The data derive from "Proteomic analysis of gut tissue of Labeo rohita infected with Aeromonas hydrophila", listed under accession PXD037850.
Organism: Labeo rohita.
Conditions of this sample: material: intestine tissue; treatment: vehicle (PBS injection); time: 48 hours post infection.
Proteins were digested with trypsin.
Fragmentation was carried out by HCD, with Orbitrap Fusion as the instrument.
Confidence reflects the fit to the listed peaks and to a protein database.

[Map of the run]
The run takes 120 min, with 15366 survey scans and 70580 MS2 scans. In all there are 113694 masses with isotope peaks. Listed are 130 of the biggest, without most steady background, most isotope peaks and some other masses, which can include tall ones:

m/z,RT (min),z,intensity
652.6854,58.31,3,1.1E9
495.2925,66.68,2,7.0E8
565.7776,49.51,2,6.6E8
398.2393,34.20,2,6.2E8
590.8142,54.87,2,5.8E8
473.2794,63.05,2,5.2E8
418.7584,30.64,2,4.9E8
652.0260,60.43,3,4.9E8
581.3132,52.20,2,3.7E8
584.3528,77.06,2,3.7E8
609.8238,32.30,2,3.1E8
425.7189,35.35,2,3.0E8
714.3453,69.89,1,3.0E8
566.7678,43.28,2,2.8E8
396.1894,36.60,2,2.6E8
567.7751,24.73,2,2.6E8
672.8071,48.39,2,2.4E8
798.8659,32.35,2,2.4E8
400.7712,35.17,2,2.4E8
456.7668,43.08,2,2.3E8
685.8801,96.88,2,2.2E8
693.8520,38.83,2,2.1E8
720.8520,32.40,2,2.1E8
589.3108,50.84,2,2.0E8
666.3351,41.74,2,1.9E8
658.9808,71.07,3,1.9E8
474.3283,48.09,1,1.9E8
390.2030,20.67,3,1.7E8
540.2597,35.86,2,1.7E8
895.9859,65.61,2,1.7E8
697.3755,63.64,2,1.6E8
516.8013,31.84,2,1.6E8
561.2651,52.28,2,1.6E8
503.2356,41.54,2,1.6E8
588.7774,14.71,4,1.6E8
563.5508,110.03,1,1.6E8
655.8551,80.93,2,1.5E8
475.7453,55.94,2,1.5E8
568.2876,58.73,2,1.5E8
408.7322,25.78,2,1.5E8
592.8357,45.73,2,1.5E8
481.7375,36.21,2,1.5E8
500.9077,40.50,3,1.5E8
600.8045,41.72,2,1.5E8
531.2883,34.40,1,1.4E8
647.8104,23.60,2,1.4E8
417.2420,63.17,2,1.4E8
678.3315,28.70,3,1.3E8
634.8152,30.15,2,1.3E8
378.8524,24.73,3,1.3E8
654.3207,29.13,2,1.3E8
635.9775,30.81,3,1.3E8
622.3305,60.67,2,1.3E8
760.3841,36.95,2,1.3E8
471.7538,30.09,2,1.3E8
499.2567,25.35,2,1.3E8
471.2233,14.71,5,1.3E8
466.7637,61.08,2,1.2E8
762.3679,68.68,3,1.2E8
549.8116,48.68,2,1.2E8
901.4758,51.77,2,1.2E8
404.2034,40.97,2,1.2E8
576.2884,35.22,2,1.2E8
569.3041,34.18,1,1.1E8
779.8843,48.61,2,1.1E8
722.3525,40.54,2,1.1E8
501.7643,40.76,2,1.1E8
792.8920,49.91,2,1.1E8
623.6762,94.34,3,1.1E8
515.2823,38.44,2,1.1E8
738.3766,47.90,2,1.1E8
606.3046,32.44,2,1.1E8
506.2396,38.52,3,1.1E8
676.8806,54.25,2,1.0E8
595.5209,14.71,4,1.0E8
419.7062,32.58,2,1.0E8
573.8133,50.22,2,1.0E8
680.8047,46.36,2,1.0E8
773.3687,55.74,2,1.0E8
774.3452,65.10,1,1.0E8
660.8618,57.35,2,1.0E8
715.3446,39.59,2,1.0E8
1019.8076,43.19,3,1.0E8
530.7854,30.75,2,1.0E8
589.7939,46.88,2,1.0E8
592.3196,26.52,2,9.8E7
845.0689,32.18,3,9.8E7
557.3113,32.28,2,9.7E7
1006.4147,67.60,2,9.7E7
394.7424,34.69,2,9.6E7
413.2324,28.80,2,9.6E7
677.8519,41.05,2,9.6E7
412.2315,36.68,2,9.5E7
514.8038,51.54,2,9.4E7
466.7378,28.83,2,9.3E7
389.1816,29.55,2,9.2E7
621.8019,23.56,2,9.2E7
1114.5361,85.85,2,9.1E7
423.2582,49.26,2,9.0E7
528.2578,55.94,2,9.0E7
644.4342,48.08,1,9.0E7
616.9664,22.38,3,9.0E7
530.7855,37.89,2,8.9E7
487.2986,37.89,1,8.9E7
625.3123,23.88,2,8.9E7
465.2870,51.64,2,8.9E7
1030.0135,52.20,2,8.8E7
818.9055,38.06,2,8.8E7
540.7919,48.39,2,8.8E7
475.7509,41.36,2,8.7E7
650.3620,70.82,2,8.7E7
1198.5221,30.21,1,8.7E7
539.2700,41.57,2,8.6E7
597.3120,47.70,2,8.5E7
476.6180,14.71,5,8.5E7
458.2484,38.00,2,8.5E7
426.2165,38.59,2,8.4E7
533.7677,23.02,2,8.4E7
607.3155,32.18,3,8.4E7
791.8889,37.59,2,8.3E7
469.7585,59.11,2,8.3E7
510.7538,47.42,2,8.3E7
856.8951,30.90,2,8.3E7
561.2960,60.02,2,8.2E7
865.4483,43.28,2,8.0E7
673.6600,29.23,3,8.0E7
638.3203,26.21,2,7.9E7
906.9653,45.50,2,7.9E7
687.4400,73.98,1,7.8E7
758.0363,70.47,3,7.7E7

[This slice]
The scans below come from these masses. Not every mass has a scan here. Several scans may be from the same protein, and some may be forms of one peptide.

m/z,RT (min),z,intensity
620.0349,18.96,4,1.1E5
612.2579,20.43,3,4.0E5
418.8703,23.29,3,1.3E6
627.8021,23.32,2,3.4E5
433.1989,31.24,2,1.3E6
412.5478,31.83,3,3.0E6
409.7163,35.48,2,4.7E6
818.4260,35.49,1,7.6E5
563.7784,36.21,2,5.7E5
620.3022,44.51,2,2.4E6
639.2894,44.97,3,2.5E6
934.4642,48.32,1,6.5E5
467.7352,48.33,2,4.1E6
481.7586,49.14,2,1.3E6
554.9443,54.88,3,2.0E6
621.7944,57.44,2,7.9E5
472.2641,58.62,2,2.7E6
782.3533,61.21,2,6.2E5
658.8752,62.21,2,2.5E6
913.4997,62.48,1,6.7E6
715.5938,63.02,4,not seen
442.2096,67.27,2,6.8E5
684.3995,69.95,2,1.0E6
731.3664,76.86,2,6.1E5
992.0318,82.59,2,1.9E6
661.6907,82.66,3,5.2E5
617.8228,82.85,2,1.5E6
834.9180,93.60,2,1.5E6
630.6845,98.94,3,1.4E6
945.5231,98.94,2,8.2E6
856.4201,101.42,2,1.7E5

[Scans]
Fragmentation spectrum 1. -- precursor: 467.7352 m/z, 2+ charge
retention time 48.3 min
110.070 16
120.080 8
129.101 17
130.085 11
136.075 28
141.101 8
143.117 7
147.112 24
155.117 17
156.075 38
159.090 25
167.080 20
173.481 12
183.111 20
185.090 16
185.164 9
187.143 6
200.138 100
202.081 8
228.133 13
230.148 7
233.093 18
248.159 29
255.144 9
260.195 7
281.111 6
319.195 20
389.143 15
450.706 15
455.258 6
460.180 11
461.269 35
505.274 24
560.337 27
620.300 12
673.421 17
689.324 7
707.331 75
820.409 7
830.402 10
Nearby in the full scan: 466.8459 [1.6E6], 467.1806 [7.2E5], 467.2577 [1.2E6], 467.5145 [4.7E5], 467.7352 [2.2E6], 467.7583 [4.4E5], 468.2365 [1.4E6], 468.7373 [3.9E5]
Best hit: NLSDWATK
Certainty: 0.99
Source protein: ES1 mitochondrial-like protein (ROHU_006021, A0A498MZM5)
Peak labels: a2 200.138 | y6 707.331 | y2 248.159 | W immonium 159.090 | y1 147.112 | y4 505.274 | y3 319.195 | y1-H2O 129.101 | int. SDW 389.143 | b2 228.133 | y5 620.300 | int. SDWA 460.180 | y1-NH3 130.085 | y7 820.409 | y6-H2O 689.324 | y2-H2O 230.148

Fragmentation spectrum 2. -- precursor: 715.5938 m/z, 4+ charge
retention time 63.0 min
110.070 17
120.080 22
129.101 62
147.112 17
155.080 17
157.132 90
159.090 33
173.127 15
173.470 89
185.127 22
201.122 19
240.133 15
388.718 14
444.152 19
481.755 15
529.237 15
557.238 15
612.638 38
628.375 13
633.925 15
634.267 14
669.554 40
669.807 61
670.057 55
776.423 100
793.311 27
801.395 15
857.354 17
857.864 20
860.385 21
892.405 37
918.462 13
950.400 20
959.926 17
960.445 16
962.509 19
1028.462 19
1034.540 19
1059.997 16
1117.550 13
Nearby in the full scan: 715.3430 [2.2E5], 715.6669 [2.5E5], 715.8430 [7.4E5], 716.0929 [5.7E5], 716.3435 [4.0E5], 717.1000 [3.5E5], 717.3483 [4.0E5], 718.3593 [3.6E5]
Best hit: AIPGC[+57.0215]ELTVGHDTEC[+57.0215]EKWPYAQVAK
Certainty: 0.90
Source protein: ES1 mitochondrial-like protein (ROHU_006021, A0A498MZM5)
Peak labels: y7 776.423 | a2 157.132 | y1-H2O 129.101 | y23^4 13C 669.807 | y23^4 13C2 670.057 | y23^4 669.554 | y23^3 892.405 | W immonium 159.090 | b2 185.127 | y8 962.509 | int. PGC[+57.0215]E 444.152 | y2-NH3 201.122 | H immonium 110.070 | y16^2 959.926 | y1 147.112 | y18^2 1059.997 | y8^2 481.755 | int. PGC[+57.0215]EL 557.238 | y7^2 388.718 | b11-H2O 1117.550

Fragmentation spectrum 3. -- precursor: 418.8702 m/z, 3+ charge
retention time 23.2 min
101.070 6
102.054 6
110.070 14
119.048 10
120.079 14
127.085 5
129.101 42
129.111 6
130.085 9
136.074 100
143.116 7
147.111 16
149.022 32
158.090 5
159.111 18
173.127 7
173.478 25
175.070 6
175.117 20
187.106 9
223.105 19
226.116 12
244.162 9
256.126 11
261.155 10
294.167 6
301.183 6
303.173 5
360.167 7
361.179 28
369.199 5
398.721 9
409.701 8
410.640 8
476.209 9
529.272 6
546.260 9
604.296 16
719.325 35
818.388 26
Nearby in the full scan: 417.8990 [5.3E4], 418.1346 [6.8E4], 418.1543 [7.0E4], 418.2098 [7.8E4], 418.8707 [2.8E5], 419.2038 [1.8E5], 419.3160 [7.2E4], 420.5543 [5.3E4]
Best hit: YSSVVDKDGER
Certainty: 0.99
Source protein: Calcium-binding mitochondrial carrier Aralar1-like protein (ROHU_000345, A0A498P3L6)
Peak labels: Y immonium 136.074 | y6 719.325 | y3 361.179 | y7 818.388 | y1 175.117 | a2 223.105 | int. SV-CO 159.111 | y5 604.296 | y4 476.209 | int. SV 187.106 | y10^2 546.260 | y7^2 409.701 | y6^2 360.167 | int. SS 175.070 | E immonium 102.054 | R immonium 129.111 | y1-NH3 158.090

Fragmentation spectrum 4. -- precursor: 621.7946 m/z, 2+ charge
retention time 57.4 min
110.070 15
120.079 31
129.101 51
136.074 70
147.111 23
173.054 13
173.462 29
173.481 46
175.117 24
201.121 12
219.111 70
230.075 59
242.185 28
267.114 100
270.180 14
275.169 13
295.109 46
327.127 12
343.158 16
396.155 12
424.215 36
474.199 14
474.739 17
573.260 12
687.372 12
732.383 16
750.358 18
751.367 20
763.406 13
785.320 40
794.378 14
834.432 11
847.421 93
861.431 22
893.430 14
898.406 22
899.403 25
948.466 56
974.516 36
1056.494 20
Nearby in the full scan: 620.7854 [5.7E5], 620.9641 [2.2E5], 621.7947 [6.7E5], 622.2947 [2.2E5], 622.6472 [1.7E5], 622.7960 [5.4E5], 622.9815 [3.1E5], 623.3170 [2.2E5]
Best hit: YMTPNDFVQK
Certainty: 0.90
Source protein: Calcium-binding mitochondrial carrier Aralar1-like protein (ROHU_000345, A0A498P3L6)
Peak labels: a2 267.114 | y7 847.421 | Y immonium 136.074 | int. ND 230.075 | y8 948.466 | y1-H2O 129.101 | b2 295.109 | y7^2 424.215 | F immonium 120.079 | y1 147.111 | y8^2 474.739 | y2 275.169 | b3 396.155 | int. PND 327.127 | int. PNDFV 573.260

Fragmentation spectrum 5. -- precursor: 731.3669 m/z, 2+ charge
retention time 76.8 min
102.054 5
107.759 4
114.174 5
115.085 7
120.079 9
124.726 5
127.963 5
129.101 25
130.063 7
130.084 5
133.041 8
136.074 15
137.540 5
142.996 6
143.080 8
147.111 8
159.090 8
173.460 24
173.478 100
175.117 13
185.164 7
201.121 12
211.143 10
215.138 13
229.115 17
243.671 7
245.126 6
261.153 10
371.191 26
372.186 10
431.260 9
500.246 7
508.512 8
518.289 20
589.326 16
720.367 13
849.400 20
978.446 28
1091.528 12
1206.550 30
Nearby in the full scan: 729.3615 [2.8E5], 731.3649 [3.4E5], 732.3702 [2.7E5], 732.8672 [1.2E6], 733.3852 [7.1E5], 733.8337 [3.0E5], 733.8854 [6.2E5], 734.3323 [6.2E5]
Best hit: AAIDLEEMASGLNK
Certainty: 0.99
Source protein: Signal recognition particle 54 kDa protein (H4Q32_010802, A0ABQ8LWW4)
Peak labels: y11 1206.550 | y9 978.446 | b4 371.191 | y1-H2O 129.101 | y8 849.400 | y5 518.289 | y6 589.326 | y7 720.367 | y10 1091.528 | y2 261.153 | int. SGLN 372.186 | y4 431.260 | b2 143.080 | y1 147.111 | a2 115.085 | y1-NH3 130.084 | E immonium 102.054

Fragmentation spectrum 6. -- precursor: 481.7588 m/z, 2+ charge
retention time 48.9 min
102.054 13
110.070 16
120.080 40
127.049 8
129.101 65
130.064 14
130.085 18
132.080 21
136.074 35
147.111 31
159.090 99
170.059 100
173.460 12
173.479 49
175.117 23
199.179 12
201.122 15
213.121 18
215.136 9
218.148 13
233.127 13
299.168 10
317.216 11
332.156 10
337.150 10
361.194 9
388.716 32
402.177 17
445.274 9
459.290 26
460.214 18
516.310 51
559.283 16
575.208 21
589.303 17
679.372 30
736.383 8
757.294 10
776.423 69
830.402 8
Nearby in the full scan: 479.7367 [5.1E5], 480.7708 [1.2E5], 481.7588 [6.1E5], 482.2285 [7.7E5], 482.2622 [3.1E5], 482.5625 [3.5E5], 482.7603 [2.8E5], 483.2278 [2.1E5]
Relative to scan 2, this peptide measures about 1896.84 Da lighter. Recurring here: scan 2's y1, y7 and y7^2.
Best hit: WPYAQVAK
Certainty: 0.99
Source protein: ES1 mitochondrial-like protein (ROHU_006021, A0A498MZM5)
Peak labels: W immonium 159.090 | y7 776.423 | y1-H2O 129.101 | y5 516.310 | Y immonium 136.074 | y7^2 388.716 | y1 147.111 | y6 679.372 | y1-NH3 130.085 | int. PYAQ 460.214 | int. PYAQV 559.283 | y2-NH3 201.122 | y2 218.148 | y3 317.216 | int. PYA 332.156 | int. AQV 299.168 | y4 445.274

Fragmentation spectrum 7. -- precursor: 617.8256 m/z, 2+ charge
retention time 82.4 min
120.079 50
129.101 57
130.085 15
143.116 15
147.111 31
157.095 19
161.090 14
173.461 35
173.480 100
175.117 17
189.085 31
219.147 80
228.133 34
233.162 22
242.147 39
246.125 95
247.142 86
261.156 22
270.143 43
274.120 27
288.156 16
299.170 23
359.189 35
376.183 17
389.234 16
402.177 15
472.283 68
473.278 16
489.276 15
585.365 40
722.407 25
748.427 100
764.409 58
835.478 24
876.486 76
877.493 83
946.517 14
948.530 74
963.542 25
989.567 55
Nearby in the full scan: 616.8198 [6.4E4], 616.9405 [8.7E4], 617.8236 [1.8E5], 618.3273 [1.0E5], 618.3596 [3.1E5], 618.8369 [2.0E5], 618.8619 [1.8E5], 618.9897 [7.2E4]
Best hit: [+43.0058]-LAAATFAGVENK
Certainty: 0.85
Source protein: Calcium-binding mitochondrial carrier Aralar1-like protein (ROHU_000345, A0A498P3L6)
Peak labels: y7 764.409 | a1 129.101 | F immonium 120.079 | b2 228.133 | y1 147.111 | b3 299.170 | y2 261.156 | b1 157.095 | y1-NH3 130.085 | y4 489.276

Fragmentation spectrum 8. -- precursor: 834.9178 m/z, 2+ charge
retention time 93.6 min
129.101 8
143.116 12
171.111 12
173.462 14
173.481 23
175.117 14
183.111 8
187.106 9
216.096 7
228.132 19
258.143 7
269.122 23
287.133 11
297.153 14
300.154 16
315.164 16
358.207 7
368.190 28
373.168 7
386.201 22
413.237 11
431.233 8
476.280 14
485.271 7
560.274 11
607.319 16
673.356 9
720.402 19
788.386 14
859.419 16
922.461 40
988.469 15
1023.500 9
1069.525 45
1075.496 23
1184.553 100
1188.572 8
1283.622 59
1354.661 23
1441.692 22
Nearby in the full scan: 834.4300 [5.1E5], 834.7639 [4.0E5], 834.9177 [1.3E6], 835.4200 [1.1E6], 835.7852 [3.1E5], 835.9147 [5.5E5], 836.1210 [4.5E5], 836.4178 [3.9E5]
Best hit: GAVSAVDFSDIMSTIR
Certainty: 0.99
Source protein: Calcium-binding mitochondrial carrier Aralar1-like protein (ROHU_000345, A0A498P3L6)
Peak labels: y10 1184.553 | y11 1283.622 | y9 1069.525 | y8 922.461 | b5-H2O 368.190 | y12 1354.661 | y13 1441.692 | b5 386.201 | b3 228.132 | y6 720.402 | y5 607.319 | b4 315.164 | y4 476.280 | y1 175.117 | b4-H2O 297.153 | int. VS 187.106 | int. AVS 258.143 | a5 358.207 | int. SAVD 373.168 | b6 485.271
Apparently also in the isolation window: AVELLAEVVQSSSLSEADIEQQR [z=3] - b2 171.111 | b3 300.154 | b4 413.237 | y3 431.233 | y4 560.274 | y5 673.356 | y6 788.386 | y7 859.419 | y8 988.469 | y9 1075.496 | y10 1188.572

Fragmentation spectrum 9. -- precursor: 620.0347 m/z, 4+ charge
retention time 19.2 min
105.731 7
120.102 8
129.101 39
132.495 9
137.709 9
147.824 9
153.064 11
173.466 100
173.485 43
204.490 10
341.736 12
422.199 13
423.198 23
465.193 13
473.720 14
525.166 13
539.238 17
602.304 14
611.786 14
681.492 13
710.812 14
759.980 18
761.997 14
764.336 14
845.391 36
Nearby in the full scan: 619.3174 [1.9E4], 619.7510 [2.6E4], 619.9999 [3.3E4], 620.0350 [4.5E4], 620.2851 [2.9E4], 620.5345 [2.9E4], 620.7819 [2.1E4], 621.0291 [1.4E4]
Best hit: KEDTKPEDESDEKTPAENGETK
Certainty: 0.60
Source protein: Non-histone chromosomal HMG-14A-like protein (ROHU_015359, A0A498NPQ8), if the peptide is right
Peak labels: y1-H2O 129.101 | y8 845.391 | y8^2 423.198 | b5 602.304 | y9^2 473.720

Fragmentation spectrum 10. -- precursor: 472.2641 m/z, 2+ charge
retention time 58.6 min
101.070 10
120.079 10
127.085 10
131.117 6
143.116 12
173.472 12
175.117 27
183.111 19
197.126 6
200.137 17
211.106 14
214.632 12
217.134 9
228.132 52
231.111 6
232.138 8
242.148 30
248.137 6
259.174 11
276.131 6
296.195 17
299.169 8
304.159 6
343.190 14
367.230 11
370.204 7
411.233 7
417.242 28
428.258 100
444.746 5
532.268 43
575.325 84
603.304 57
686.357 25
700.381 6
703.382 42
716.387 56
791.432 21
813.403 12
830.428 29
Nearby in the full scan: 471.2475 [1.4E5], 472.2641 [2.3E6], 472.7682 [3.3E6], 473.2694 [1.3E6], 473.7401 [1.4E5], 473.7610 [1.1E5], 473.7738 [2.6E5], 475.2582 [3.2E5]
Best hit: LNLADIER
Certainty: 0.99
Source protein: Calcium-binding mitochondrial carrier Aralar1-like protein (ROHU_000345, A0A498P3L6)
Peak labels: y5 603.304 | y6 716.387 | b2 228.132 | y4 532.268 | y7 830.428 | y3 417.242 | y1 175.117 | a2 200.137 | b2-NH3 211.106 | y7-NH3 813.403 | int. NLA 299.169 | y2 304.159

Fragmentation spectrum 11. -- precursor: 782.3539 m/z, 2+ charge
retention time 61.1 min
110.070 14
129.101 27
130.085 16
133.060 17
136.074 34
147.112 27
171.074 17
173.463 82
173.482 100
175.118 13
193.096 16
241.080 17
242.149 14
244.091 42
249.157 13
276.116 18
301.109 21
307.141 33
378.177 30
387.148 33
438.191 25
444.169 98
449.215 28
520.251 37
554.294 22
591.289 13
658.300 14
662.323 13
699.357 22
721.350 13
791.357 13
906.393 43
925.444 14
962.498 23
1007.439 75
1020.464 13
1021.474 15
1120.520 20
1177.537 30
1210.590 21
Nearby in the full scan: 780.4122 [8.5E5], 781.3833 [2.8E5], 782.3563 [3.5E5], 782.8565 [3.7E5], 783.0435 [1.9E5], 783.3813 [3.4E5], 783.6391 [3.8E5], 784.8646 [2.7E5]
Best hit: [+42.0106]-TDQGLTDEAAAAAC[+57.0215]K
Certainty: 0.99
Source protein: Lactoylglutathione lyase (H4Q32_009550, A0ABQ8M6A8)
Peak labels: b4 444.169 | y10 1007.439 | y9 906.393 | int. DQ 244.091 | y5 520.251 | y2 307.141 | b3 387.148 | y3 378.177 | y12 1177.537 | y4 449.215 | y1-H2O 129.101 | y1 147.112 | y11 1120.520 | b2-H2O 241.080 | y1-NH3 130.085 | b6 658.300 | y7 662.323 | y8 791.357 | y6 591.289

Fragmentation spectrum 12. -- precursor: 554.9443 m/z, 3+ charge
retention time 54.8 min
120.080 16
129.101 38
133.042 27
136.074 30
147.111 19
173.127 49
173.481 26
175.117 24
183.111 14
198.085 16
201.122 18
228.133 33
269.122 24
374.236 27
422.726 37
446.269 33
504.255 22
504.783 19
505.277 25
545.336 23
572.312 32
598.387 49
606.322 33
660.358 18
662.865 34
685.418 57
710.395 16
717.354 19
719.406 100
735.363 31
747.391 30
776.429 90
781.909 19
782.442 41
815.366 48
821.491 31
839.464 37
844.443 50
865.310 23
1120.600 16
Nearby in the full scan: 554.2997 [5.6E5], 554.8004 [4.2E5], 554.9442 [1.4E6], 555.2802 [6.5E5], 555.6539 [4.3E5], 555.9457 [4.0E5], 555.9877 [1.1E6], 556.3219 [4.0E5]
Best hit: KPMGMC[+57.0215]C[+57.0215]ISPVLAAK
Certainty: 0.90
Lower-ranked matches: SLYHGQELETMGGLK (0.05)
More than one peptide fits the precursor and some of the fragments.
Source protein: ES1 mitochondrial-like protein (ROHU_006021, A0A498MZM5)
Peak labels, taking the likeliest candidate: y7 685.418 | y6 598.387 | y1-H2O 129.101 | C(cam) immonium 133.042 | b7 865.310 | y1 147.111 | y2-NH3 201.122

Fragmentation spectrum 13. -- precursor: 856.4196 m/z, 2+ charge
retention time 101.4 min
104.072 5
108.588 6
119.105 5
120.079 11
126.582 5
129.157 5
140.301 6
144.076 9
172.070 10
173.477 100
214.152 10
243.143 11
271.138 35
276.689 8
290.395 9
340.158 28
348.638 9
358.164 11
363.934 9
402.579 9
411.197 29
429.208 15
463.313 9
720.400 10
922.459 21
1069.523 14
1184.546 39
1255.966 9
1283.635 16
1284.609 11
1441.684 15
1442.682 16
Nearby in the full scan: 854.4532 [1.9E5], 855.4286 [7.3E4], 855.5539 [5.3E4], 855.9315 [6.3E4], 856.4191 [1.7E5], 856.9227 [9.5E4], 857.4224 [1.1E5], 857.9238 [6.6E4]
Best hit: [+43.0058]-GAVSAVDFSDIMSTIR
Certainty: 0.40
Source protein: Calcium-binding mitochondrial carrier Aralar1-like protein (ROHU_000345, A0A498P3L6), if the peptide is right
Peak labels: y10 1184.546 | b3 271.138 | b5-H2O 411.197 | b4-H2O 340.158 | y8 922.459 | y13 13C 1442.682 | y13 1441.684 | b5 429.208 | y9 1069.523 | b4 358.164 | a3 243.143 | F immonium 120.079 | b2 172.070 | y6 720.400 | a2 144.076

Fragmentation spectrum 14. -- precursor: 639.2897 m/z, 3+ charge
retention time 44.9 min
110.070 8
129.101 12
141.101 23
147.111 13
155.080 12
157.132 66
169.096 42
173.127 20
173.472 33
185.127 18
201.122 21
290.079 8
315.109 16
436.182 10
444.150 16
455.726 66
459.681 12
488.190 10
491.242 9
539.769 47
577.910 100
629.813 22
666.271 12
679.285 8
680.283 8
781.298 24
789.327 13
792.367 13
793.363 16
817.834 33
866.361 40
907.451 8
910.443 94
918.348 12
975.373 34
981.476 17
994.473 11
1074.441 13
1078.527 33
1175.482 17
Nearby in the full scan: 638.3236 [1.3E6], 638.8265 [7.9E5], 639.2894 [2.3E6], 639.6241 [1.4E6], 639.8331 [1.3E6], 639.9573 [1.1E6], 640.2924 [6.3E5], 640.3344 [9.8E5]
Relative to scan 2, this peptide measures about 943.50 Da lighter. The peaks in common include that scan's b2 and y1. Shifted by that mass, divided by the ion's charge: scan 2's y23^3 to 577.910 (y15^3 here).
Best hit: AIPGC[+57.0215]ELTVGHDTEC[+57.0215]EK
Certainty: 0.99
Source protein: ES1 mitochondrial-like protein (ROHU_006021, A0A498MZM5)
Peak labels: y15^3 577.910 | a2 157.132 | y15^2 866.361 | y8 975.373 | y14^2 817.834 | y6 781.298 | b2 185.127 | y10 1175.482 | int. PGC[+57.0215]E 444.150 | int. PGC[+57.0215] 315.109 | y1 147.111 | y13^2 789.327 | y9 1074.441 | y7^2 459.681 | y1-H2O 129.101 | y5 666.271 | y7 918.348 | y3 436.182 | y8^2 488.190 | H immonium 110.070

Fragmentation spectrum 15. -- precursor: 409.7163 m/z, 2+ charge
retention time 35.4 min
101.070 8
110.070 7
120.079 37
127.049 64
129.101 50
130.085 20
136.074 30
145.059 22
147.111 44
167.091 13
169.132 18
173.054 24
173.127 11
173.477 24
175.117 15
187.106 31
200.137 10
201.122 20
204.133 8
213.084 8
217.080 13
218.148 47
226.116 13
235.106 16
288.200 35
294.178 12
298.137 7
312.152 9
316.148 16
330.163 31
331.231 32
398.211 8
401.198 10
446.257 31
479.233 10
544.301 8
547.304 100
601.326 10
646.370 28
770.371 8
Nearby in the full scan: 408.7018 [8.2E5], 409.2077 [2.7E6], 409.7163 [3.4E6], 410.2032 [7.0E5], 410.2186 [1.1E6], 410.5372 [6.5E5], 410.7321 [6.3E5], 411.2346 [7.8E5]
Best hit: GDVTDLAK
Certainty: 0.99
Source protein: ES1 mitochondrial-like protein (ROHU_006021, A0A498MZM5)
Peak labels: y5 547.304 | y1-H2O 129.101 | y2 218.148 | y1 147.111 | y3 331.231 | int. TDL 330.163 | y4 446.257 | y6 646.370 | b2 173.054 | a2 145.059 | y1-NH3 130.085 | y2-NH3 201.122 | int. DVT 316.148 | int. TD 217.080 | precursor-NH3^2 401.198 | y2-H2O 200.137 | int. TDL-H2O 312.152 | int. DVT-H2O 298.137

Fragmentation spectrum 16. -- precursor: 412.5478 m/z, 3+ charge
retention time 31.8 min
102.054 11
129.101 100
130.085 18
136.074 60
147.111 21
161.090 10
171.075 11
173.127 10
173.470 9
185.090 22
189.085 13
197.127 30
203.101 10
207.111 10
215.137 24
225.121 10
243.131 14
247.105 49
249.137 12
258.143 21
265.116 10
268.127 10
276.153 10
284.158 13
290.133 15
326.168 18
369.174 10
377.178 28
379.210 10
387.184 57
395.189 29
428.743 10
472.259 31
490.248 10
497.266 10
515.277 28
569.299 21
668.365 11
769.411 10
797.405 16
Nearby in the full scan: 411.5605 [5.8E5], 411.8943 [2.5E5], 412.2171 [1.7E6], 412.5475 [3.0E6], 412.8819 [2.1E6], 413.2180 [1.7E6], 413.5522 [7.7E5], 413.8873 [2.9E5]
Best hit: EYSVRPEVEK
Certainty: 0.99
Source protein: ES1 mitochondrial-like protein (ROHU_006021, A0A498MZM5)
Peak labels: y1-H2O 129.101 | Y immonium 136.074 | y8^2 472.259 | y1 147.111 | y2-H2O 258.143 | int. PEV 326.168 | y1-NH3 130.085 | a1 102.054 | a2 265.116 | y6^2 379.210 | y2 276.153 | y7^2 428.743

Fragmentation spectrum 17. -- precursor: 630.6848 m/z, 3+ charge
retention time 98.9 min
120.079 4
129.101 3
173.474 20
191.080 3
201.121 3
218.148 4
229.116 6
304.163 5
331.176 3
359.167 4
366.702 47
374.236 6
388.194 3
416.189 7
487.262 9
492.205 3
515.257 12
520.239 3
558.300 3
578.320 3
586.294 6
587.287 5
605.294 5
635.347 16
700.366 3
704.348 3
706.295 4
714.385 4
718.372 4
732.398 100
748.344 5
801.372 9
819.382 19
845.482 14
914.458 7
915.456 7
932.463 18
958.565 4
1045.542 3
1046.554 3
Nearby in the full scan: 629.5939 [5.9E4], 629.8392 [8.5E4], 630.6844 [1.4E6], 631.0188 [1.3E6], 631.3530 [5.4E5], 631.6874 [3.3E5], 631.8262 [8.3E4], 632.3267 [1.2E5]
Best hit: IDVGTFDALIIPGGFGVAK
Certainty: 0.99
Source protein: ES1 mitochondrial-like protein (ROHU_006021, A0A498MZM5)
Peak labels: y8 732.398 | y8^2 366.702 | b8 819.382 | b9 932.463 | y7 635.347 | y9 845.482 | int. PGGFGV 515.257 | b8-H2O 801.372 | b9-H2O 13C 915.456 | b9-H2O 914.458 | int. PGGFG 416.189 | y4 374.236 | b2 229.116 | int. FGV 304.163 | b7 748.344 | y10 958.565 | F immonium 120.079 | y2 218.148 | int. PGGF 359.167 | a2 201.121 | y6 578.320 | b10 13C 1046.554 | b10 1045.542 | y1-H2O 129.101

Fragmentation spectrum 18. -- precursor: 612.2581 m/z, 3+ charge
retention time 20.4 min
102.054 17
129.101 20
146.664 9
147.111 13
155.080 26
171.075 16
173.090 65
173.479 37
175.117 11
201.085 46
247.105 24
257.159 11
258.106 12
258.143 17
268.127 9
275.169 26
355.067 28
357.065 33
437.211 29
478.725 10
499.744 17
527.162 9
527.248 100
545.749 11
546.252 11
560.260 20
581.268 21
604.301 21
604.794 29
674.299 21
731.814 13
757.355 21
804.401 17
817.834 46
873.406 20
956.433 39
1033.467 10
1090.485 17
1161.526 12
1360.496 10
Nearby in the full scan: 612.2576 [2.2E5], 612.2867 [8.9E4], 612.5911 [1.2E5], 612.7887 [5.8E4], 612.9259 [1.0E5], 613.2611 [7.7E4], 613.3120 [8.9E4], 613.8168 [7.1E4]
Best hit: AEGDN[+0.9840]GEAGGEEEKADQK
Certainty: 0.90
Source protein: Non-histone chromosomal HMG-14A-like protein (ROHU_015359, A0A498NPQ8)
Peak labels: a2 173.090 | b2 201.085 | y16^2 817.834 | y2 275.169 | y13^2 674.299 | y11^2 581.268 | y1-H2O 129.101 | E immonium 102.054 | y10 1090.485 | y2-NH3 258.143 | y14^2 731.814 | y1 147.111 | b3 258.106 | y11 1161.526 | y10^2 13C 546.252 | y2-H2O 257.159 | y10^2 545.749 | y9 1033.467

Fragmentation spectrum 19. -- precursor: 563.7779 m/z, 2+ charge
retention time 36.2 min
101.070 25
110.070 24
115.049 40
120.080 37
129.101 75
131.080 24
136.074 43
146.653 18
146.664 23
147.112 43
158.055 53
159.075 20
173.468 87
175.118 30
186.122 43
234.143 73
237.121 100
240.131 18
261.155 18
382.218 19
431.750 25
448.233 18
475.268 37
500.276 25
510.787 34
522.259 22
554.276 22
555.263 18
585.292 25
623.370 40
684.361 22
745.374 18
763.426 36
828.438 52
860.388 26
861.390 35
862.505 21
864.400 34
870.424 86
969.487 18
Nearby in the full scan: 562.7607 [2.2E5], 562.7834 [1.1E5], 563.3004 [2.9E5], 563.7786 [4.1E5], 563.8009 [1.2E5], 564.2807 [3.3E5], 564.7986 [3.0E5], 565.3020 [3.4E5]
Best hit: [+43.0058]-NVGEVHVDSK
Certainty: 0.90
Source protein: ES1 mitochondrial-like protein (ROHU_006021, A0A498MZM5)
Peak labels: y8 870.424 | y1-H2O 129.101 | y2 234.143 | b1 158.055 | y1 147.112 | y5 585.292 | H immonium 110.070 | y6 684.361 | y4 448.233 | precursor-NH3^2 555.263 | y9 969.487

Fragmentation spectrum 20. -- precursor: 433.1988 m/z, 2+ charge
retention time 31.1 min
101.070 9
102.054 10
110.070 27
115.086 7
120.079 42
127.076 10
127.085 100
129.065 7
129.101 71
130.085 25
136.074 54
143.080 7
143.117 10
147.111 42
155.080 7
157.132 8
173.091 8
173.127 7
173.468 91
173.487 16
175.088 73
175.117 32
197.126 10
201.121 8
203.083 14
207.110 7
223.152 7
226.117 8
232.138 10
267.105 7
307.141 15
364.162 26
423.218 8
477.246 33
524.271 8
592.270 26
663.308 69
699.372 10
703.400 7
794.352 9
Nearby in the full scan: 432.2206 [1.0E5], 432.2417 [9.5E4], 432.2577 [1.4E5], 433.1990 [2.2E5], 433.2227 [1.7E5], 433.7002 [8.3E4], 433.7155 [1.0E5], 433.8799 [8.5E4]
Best hit: AMADLGC[+57.0215]K
Certainty: 0.99
Source protein: ES1 mitochondrial-like protein (ROHU_006021, A0A498MZM5)
Peak labels: a2 175.088 | y1-H2O 129.101 | y6 663.308 | y1 147.111 | y4 477.246 | y3 364.162 | y5 592.270 | y1-NH3 130.085 | y2 307.141 | b2 203.083 | y7 794.352

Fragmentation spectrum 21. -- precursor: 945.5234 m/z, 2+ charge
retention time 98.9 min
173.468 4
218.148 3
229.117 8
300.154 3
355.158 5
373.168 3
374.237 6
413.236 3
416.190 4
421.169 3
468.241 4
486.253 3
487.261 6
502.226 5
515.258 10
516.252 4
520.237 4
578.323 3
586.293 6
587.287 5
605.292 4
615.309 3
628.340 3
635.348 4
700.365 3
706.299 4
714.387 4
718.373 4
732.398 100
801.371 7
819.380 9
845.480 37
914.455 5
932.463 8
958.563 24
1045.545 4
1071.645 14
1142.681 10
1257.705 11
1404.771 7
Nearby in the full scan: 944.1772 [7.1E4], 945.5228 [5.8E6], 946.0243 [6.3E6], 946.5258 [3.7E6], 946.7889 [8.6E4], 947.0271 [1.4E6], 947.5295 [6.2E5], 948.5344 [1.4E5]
Same neutral mass as scan 17, at another charge and at about the same time. Recurring here: that scan's b10, y2, y4, y6, y7, y8, y9 and y10.
Best hit: IDVGTFDALIIPGGFGVAK
Certainty: 0.99
Source protein: ES1 mitochondrial-like protein (ROHU_006021, A0A498MZM5)
Peak labels: y8 732.398 | y9 845.480 | y10 958.563 | y11 1071.645 | y13 1257.705 | y12 1142.681 | int. PGGFGV 515.258 | b8 819.380 | b2 229.117 | b9 932.463 | b8-H2O 801.371 | y14 1404.771 | y4 374.237 | b9-H2O 914.455 | int. PGGFG 416.190 | b10 1045.545 | b5-H2O 468.241 | y7 635.348 | int. DAL 300.154 | int. DVGT 373.168 | y6 578.323 | int. GTFD 421.169 | y2 218.148 | int. DALI 413.236 | b5 486.253 | b6-H2O 615.309

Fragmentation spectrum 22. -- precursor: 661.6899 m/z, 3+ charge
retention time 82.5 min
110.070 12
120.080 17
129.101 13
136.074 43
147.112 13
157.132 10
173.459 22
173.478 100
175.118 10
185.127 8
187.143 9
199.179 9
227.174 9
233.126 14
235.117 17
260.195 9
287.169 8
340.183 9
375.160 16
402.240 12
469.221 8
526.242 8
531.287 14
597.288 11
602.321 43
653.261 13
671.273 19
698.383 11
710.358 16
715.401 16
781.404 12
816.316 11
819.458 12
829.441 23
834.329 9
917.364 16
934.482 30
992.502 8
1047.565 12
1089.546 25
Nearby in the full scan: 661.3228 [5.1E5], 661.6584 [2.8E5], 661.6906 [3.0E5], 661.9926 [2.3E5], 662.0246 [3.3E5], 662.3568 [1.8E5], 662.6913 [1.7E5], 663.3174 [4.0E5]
Best hit: IAPLEEGALPYNLAEVQR
Certainty: 0.99
Source protein: Calcium-binding mitochondrial carrier Aralar1-like protein (ROHU_000345, A0A498P3L6)
Peak labels: Y immonium 136.074 | y5 602.321 | y9 1089.546 | y7 829.441 | b7 710.358 | y6 715.401 | int. PYN 375.160 | y4 531.287 | b8 781.404 | y3 402.240 | y6-NH3 698.383 | y1 175.118 | a2 157.132 | int. PLE 340.183 | int. PLEE 469.221 | int. PLEEG 526.242 | b2 185.127 | y8 992.502
Apparently also in the isolation window: HPSFDSYTLDSDIMLIK [z=3] - y1 147.112 | b2 235.117 | y2 260.195 | b6 671.273 | y7 819.458 | b7 834.329 | y8 934.482 | y9 1047.565

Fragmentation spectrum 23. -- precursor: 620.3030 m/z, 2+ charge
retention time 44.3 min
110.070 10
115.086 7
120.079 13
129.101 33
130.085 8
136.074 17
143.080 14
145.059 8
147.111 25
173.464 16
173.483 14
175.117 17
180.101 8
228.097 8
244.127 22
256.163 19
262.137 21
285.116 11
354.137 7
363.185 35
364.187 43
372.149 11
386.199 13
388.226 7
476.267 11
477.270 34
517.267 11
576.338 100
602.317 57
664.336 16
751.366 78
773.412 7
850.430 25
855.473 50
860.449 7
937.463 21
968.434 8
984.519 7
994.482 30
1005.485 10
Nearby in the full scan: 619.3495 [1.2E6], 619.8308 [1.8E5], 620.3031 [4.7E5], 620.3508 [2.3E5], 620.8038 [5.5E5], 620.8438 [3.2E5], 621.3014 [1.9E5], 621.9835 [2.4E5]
Best hit: SGTGSVSFENVR
Certainty: 0.99
Source protein: Calcium-binding mitochondrial carrier Aralar1-like protein (ROHU_000345, A0A498P3L6)
Peak labels: y6 751.366 | y9 994.482 | y7 850.430 | int. GSV 244.127 | y8 937.463 | y1 175.117 | y5 664.336 | F immonium 120.079 | b4-H2O 285.116 | b5-H2O 372.149 | y4 517.267 | b2 145.059 | b3-H2O 228.097 | y3 388.226

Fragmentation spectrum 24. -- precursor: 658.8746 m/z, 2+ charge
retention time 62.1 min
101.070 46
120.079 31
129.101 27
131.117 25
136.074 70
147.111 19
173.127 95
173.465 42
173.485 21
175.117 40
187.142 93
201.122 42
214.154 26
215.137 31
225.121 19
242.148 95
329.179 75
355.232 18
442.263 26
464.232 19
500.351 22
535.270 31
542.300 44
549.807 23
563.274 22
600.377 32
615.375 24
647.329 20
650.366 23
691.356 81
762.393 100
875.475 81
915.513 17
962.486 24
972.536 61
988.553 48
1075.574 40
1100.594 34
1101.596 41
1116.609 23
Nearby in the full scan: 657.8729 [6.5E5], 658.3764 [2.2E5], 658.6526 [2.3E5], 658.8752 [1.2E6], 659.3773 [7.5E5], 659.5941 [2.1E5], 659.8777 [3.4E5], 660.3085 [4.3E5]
Best hit: TVQLLAGVADTTK
Certainty: 0.99
Source protein: Calcium-binding mitochondrial carrier Aralar1-like protein (ROHU_000345, A0A498P3L6)
Peak labels: y8 762.393 | a2 173.127 | int. QL 242.148 | y9 875.475 | y7 691.356 | b3 329.179 | y10 988.553 | Q immonium 101.070 | b2 201.122 | y5 535.270 | y1-H2O 129.101 | int. QL-CO 214.154 | b4 442.263 | y11 1116.609 | y11-H2O^2 549.807 | y4 464.232 | y1 147.111 | int. QLL 355.232
Apparently also in the isolation window: TLQGSEVVNVLR [z=2] - y1 175.117 | b2 215.137 | y5 600.377 | y8 915.513 | y9 972.536 | y10 1100.594

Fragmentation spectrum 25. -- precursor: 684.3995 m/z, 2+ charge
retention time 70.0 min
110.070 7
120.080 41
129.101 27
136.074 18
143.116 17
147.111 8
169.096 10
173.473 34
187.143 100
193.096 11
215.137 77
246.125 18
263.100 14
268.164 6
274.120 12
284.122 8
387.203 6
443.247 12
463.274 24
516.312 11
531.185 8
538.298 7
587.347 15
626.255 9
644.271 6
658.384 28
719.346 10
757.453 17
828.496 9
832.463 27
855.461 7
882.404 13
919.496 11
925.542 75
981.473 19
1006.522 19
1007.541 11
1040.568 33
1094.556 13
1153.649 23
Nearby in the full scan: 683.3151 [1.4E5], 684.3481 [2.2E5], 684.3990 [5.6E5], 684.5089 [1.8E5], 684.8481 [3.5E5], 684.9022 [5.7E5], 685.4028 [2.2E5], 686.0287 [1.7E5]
Best hit: TLIDPAVAAGALQK
Certainty: 0.99
Source protein: Sialidase-1 (H4Q32_005946, A0ABQ8LQP5)
Peak labels: a2 187.143 | b2 215.137 | y10 925.542 | y11 1040.568 | y7 658.384 | y1-H2O 129.101 | y10^2 463.274 | y12 1153.649 | y8 757.453 | y6 587.347 | b4 443.247 | y5 516.312 | int. PA 169.096 | y9 828.496 | y1 147.111 | int. DPA 284.122 | int. PAV 268.164

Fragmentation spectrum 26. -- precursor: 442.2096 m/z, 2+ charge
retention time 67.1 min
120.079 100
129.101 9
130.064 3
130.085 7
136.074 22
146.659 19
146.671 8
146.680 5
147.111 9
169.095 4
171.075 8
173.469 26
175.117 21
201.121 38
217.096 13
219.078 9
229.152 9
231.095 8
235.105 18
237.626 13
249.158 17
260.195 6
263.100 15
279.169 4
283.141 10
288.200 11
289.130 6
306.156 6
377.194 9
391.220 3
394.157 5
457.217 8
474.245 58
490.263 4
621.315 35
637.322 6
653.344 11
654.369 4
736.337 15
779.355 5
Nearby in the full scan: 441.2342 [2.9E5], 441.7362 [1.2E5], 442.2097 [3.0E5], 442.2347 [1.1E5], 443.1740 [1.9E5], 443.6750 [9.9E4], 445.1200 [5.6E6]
Best hit: FDFPAMR
Certainty: 0.99
Source protein: Lactoylglutathione lyase (H4Q32_009550, A0ABQ8M6A8)
Peak labels: F immonium 120.079 | y4 474.245 | y5 621.315 | y1 175.117 | a2 235.105 | b2 263.100 | y6 736.337 | y4^2 237.626 | y3 377.194 | y4-NH3 457.217 | y2-NH3 289.130 | y2 306.156 | int. PA 169.095

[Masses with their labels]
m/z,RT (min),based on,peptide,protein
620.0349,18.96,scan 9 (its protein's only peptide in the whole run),KEDTKPEDESDEKTPAENGETK (uncertain),"Non-histone chromosomal HMG-14A-like protein (A0A498NPQ8), if the peptide is right (rests on one peptide)"
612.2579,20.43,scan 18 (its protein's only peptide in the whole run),AEGDN[+0.9840]GEAGGEEEKADQK,Non-histone chromosomal HMG-14A-like protein (A0A498NPQ8) (rests on one peptide)
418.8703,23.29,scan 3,YSSVVDKDGER,Calcium-binding mitochondrial carrier Aralar1-like protein (A0A498P3L6)
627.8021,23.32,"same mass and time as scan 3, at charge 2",YSSVVDKDGER,Calcium-binding mitochondrial carrier Aralar1-like protein (A0A498P3L6)
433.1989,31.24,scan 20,AMADLGC[+57.0215]K,ES1 mitochondrial-like protein (A0A498MZM5)
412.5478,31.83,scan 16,EYSVRPEVEK,ES1 mitochondrial-like protein (A0A498MZM5)
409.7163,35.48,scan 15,GDVTDLAK,ES1 mitochondrial-like protein (A0A498MZM5)
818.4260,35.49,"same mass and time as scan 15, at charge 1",GDVTDLAK,ES1 mitochondrial-like protein (A0A498MZM5)
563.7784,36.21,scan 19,[+43.0058]-NVGEVHVDSK,ES1 mitochondrial-like protein (A0A498MZM5)
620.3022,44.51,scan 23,SGTGSVSFENVR,Calcium-binding mitochondrial carrier Aralar1-like protein (A0A498P3L6)
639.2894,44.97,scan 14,AIPGC[+57.0215]ELTVGHDTEC[+57.0215]EK,ES1 mitochondrial-like protein (A0A498MZM5)
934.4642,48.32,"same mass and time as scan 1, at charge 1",NLSDWATK,ES1 mitochondrial-like protein (A0A498MZM5)
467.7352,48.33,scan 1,NLSDWATK,ES1 mitochondrial-like protein (A0A498MZM5)
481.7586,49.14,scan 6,WPYAQVAK,ES1 mitochondrial-like protein (A0A498MZM5)
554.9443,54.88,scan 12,KPMGMC[+57.0215]C[+57.0215]ISPVLAAK,ES1 mitochondrial-like protein (A0A498MZM5)
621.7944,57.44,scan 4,YMTPNDFVQK,Calcium-binding mitochondrial carrier Aralar1-like protein (A0A498P3L6)
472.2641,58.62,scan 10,LNLADIER,Calcium-binding mitochondrial carrier Aralar1-like protein (A0A498P3L6)
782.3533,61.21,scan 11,[+42.0106]-TDQGLTDEAAAAAC[+57.0215]K,Lactoylglutathione lyase (A0ABQ8M6A8)
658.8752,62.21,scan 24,TVQLLAGVADTTK,Calcium-binding mitochondrial carrier Aralar1-like protein (A0A498P3L6)
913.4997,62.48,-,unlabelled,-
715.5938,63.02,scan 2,AIPGC[+57.0215]ELTVGHDTEC[+57.0215]EKWPYAQVAK,ES1 mitochondrial-like protein (A0A498MZM5)
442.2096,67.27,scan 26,FDFPAMR,Lactoylglutathione lyase (A0ABQ8M6A8)
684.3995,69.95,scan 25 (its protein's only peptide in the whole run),TLIDPAVAAGALQK,Sialidase-1 (A0ABQ8LQP5) (rests on one peptide)
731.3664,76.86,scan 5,AAIDLEEMASGLNK,Signal recognition particle 54 kDa protein (A0ABQ8LWW4)
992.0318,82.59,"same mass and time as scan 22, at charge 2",IAPLEEGALPYNLAEVQR,Calcium-binding mitochondrial carrier Aralar1-like protein (A0A498P3L6)
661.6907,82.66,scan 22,IAPLEEGALPYNLAEVQR,Calcium-binding mitochondrial carrier Aralar1-like protein (A0A498P3L6)
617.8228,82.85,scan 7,[+43.0058]-LAAATFAGVENK,Calcium-binding mitochondrial carrier Aralar1-like protein (A0A498P3L6)
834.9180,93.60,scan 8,GAVSAVDFSDIMSTIR,Calcium-binding mitochondrial carrier Aralar1-like protein (A0A498P3L6)
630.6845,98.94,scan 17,IDVGTFDALIIPGGFGVAK,ES1 mitochondrial-like protein (A0A498MZM5)
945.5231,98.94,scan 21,IDVGTFDALIIPGGFGVAK,ES1 mitochondrial-like protein (A0A498MZM5)
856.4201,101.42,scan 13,[+43.0058]-GAVSAVDFSDIMSTIR (only a guess),"Calcium-binding mitochondrial carrier Aralar1-like protein (A0A498P3L6), if the peptide is right"

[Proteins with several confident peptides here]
- Scans 1, 2, 6, 12, 14, 15, 16, 17, 19, 20 and 21: 10 peptides of ES1 mitochondrial-like protein (ROHU_006021, A0A498MZM5). These scans cover residues 74-108, 111-120, 130-177 and 182-191 of its 224 residues.
- Scans 3, 4, 7, 8, 10, 22, 23 and 24: 8 peptides of Calcium-binding mitochondrial carrier Aralar1-like protein (ROHU_000345, A0A498P3L6). These scans cover residues 282-302, 316-328, 361-372, 435-450, 544-569 and 902-913 of its 941 residues. Scan 13 may belong here too.
- Scans 11 and 26: 2 peptides of Lactoylglutathione lyase (H4Q32_009550, A0ABQ8M6A8). These scans cover residues 2-16 and 56-62 of its 180 residues.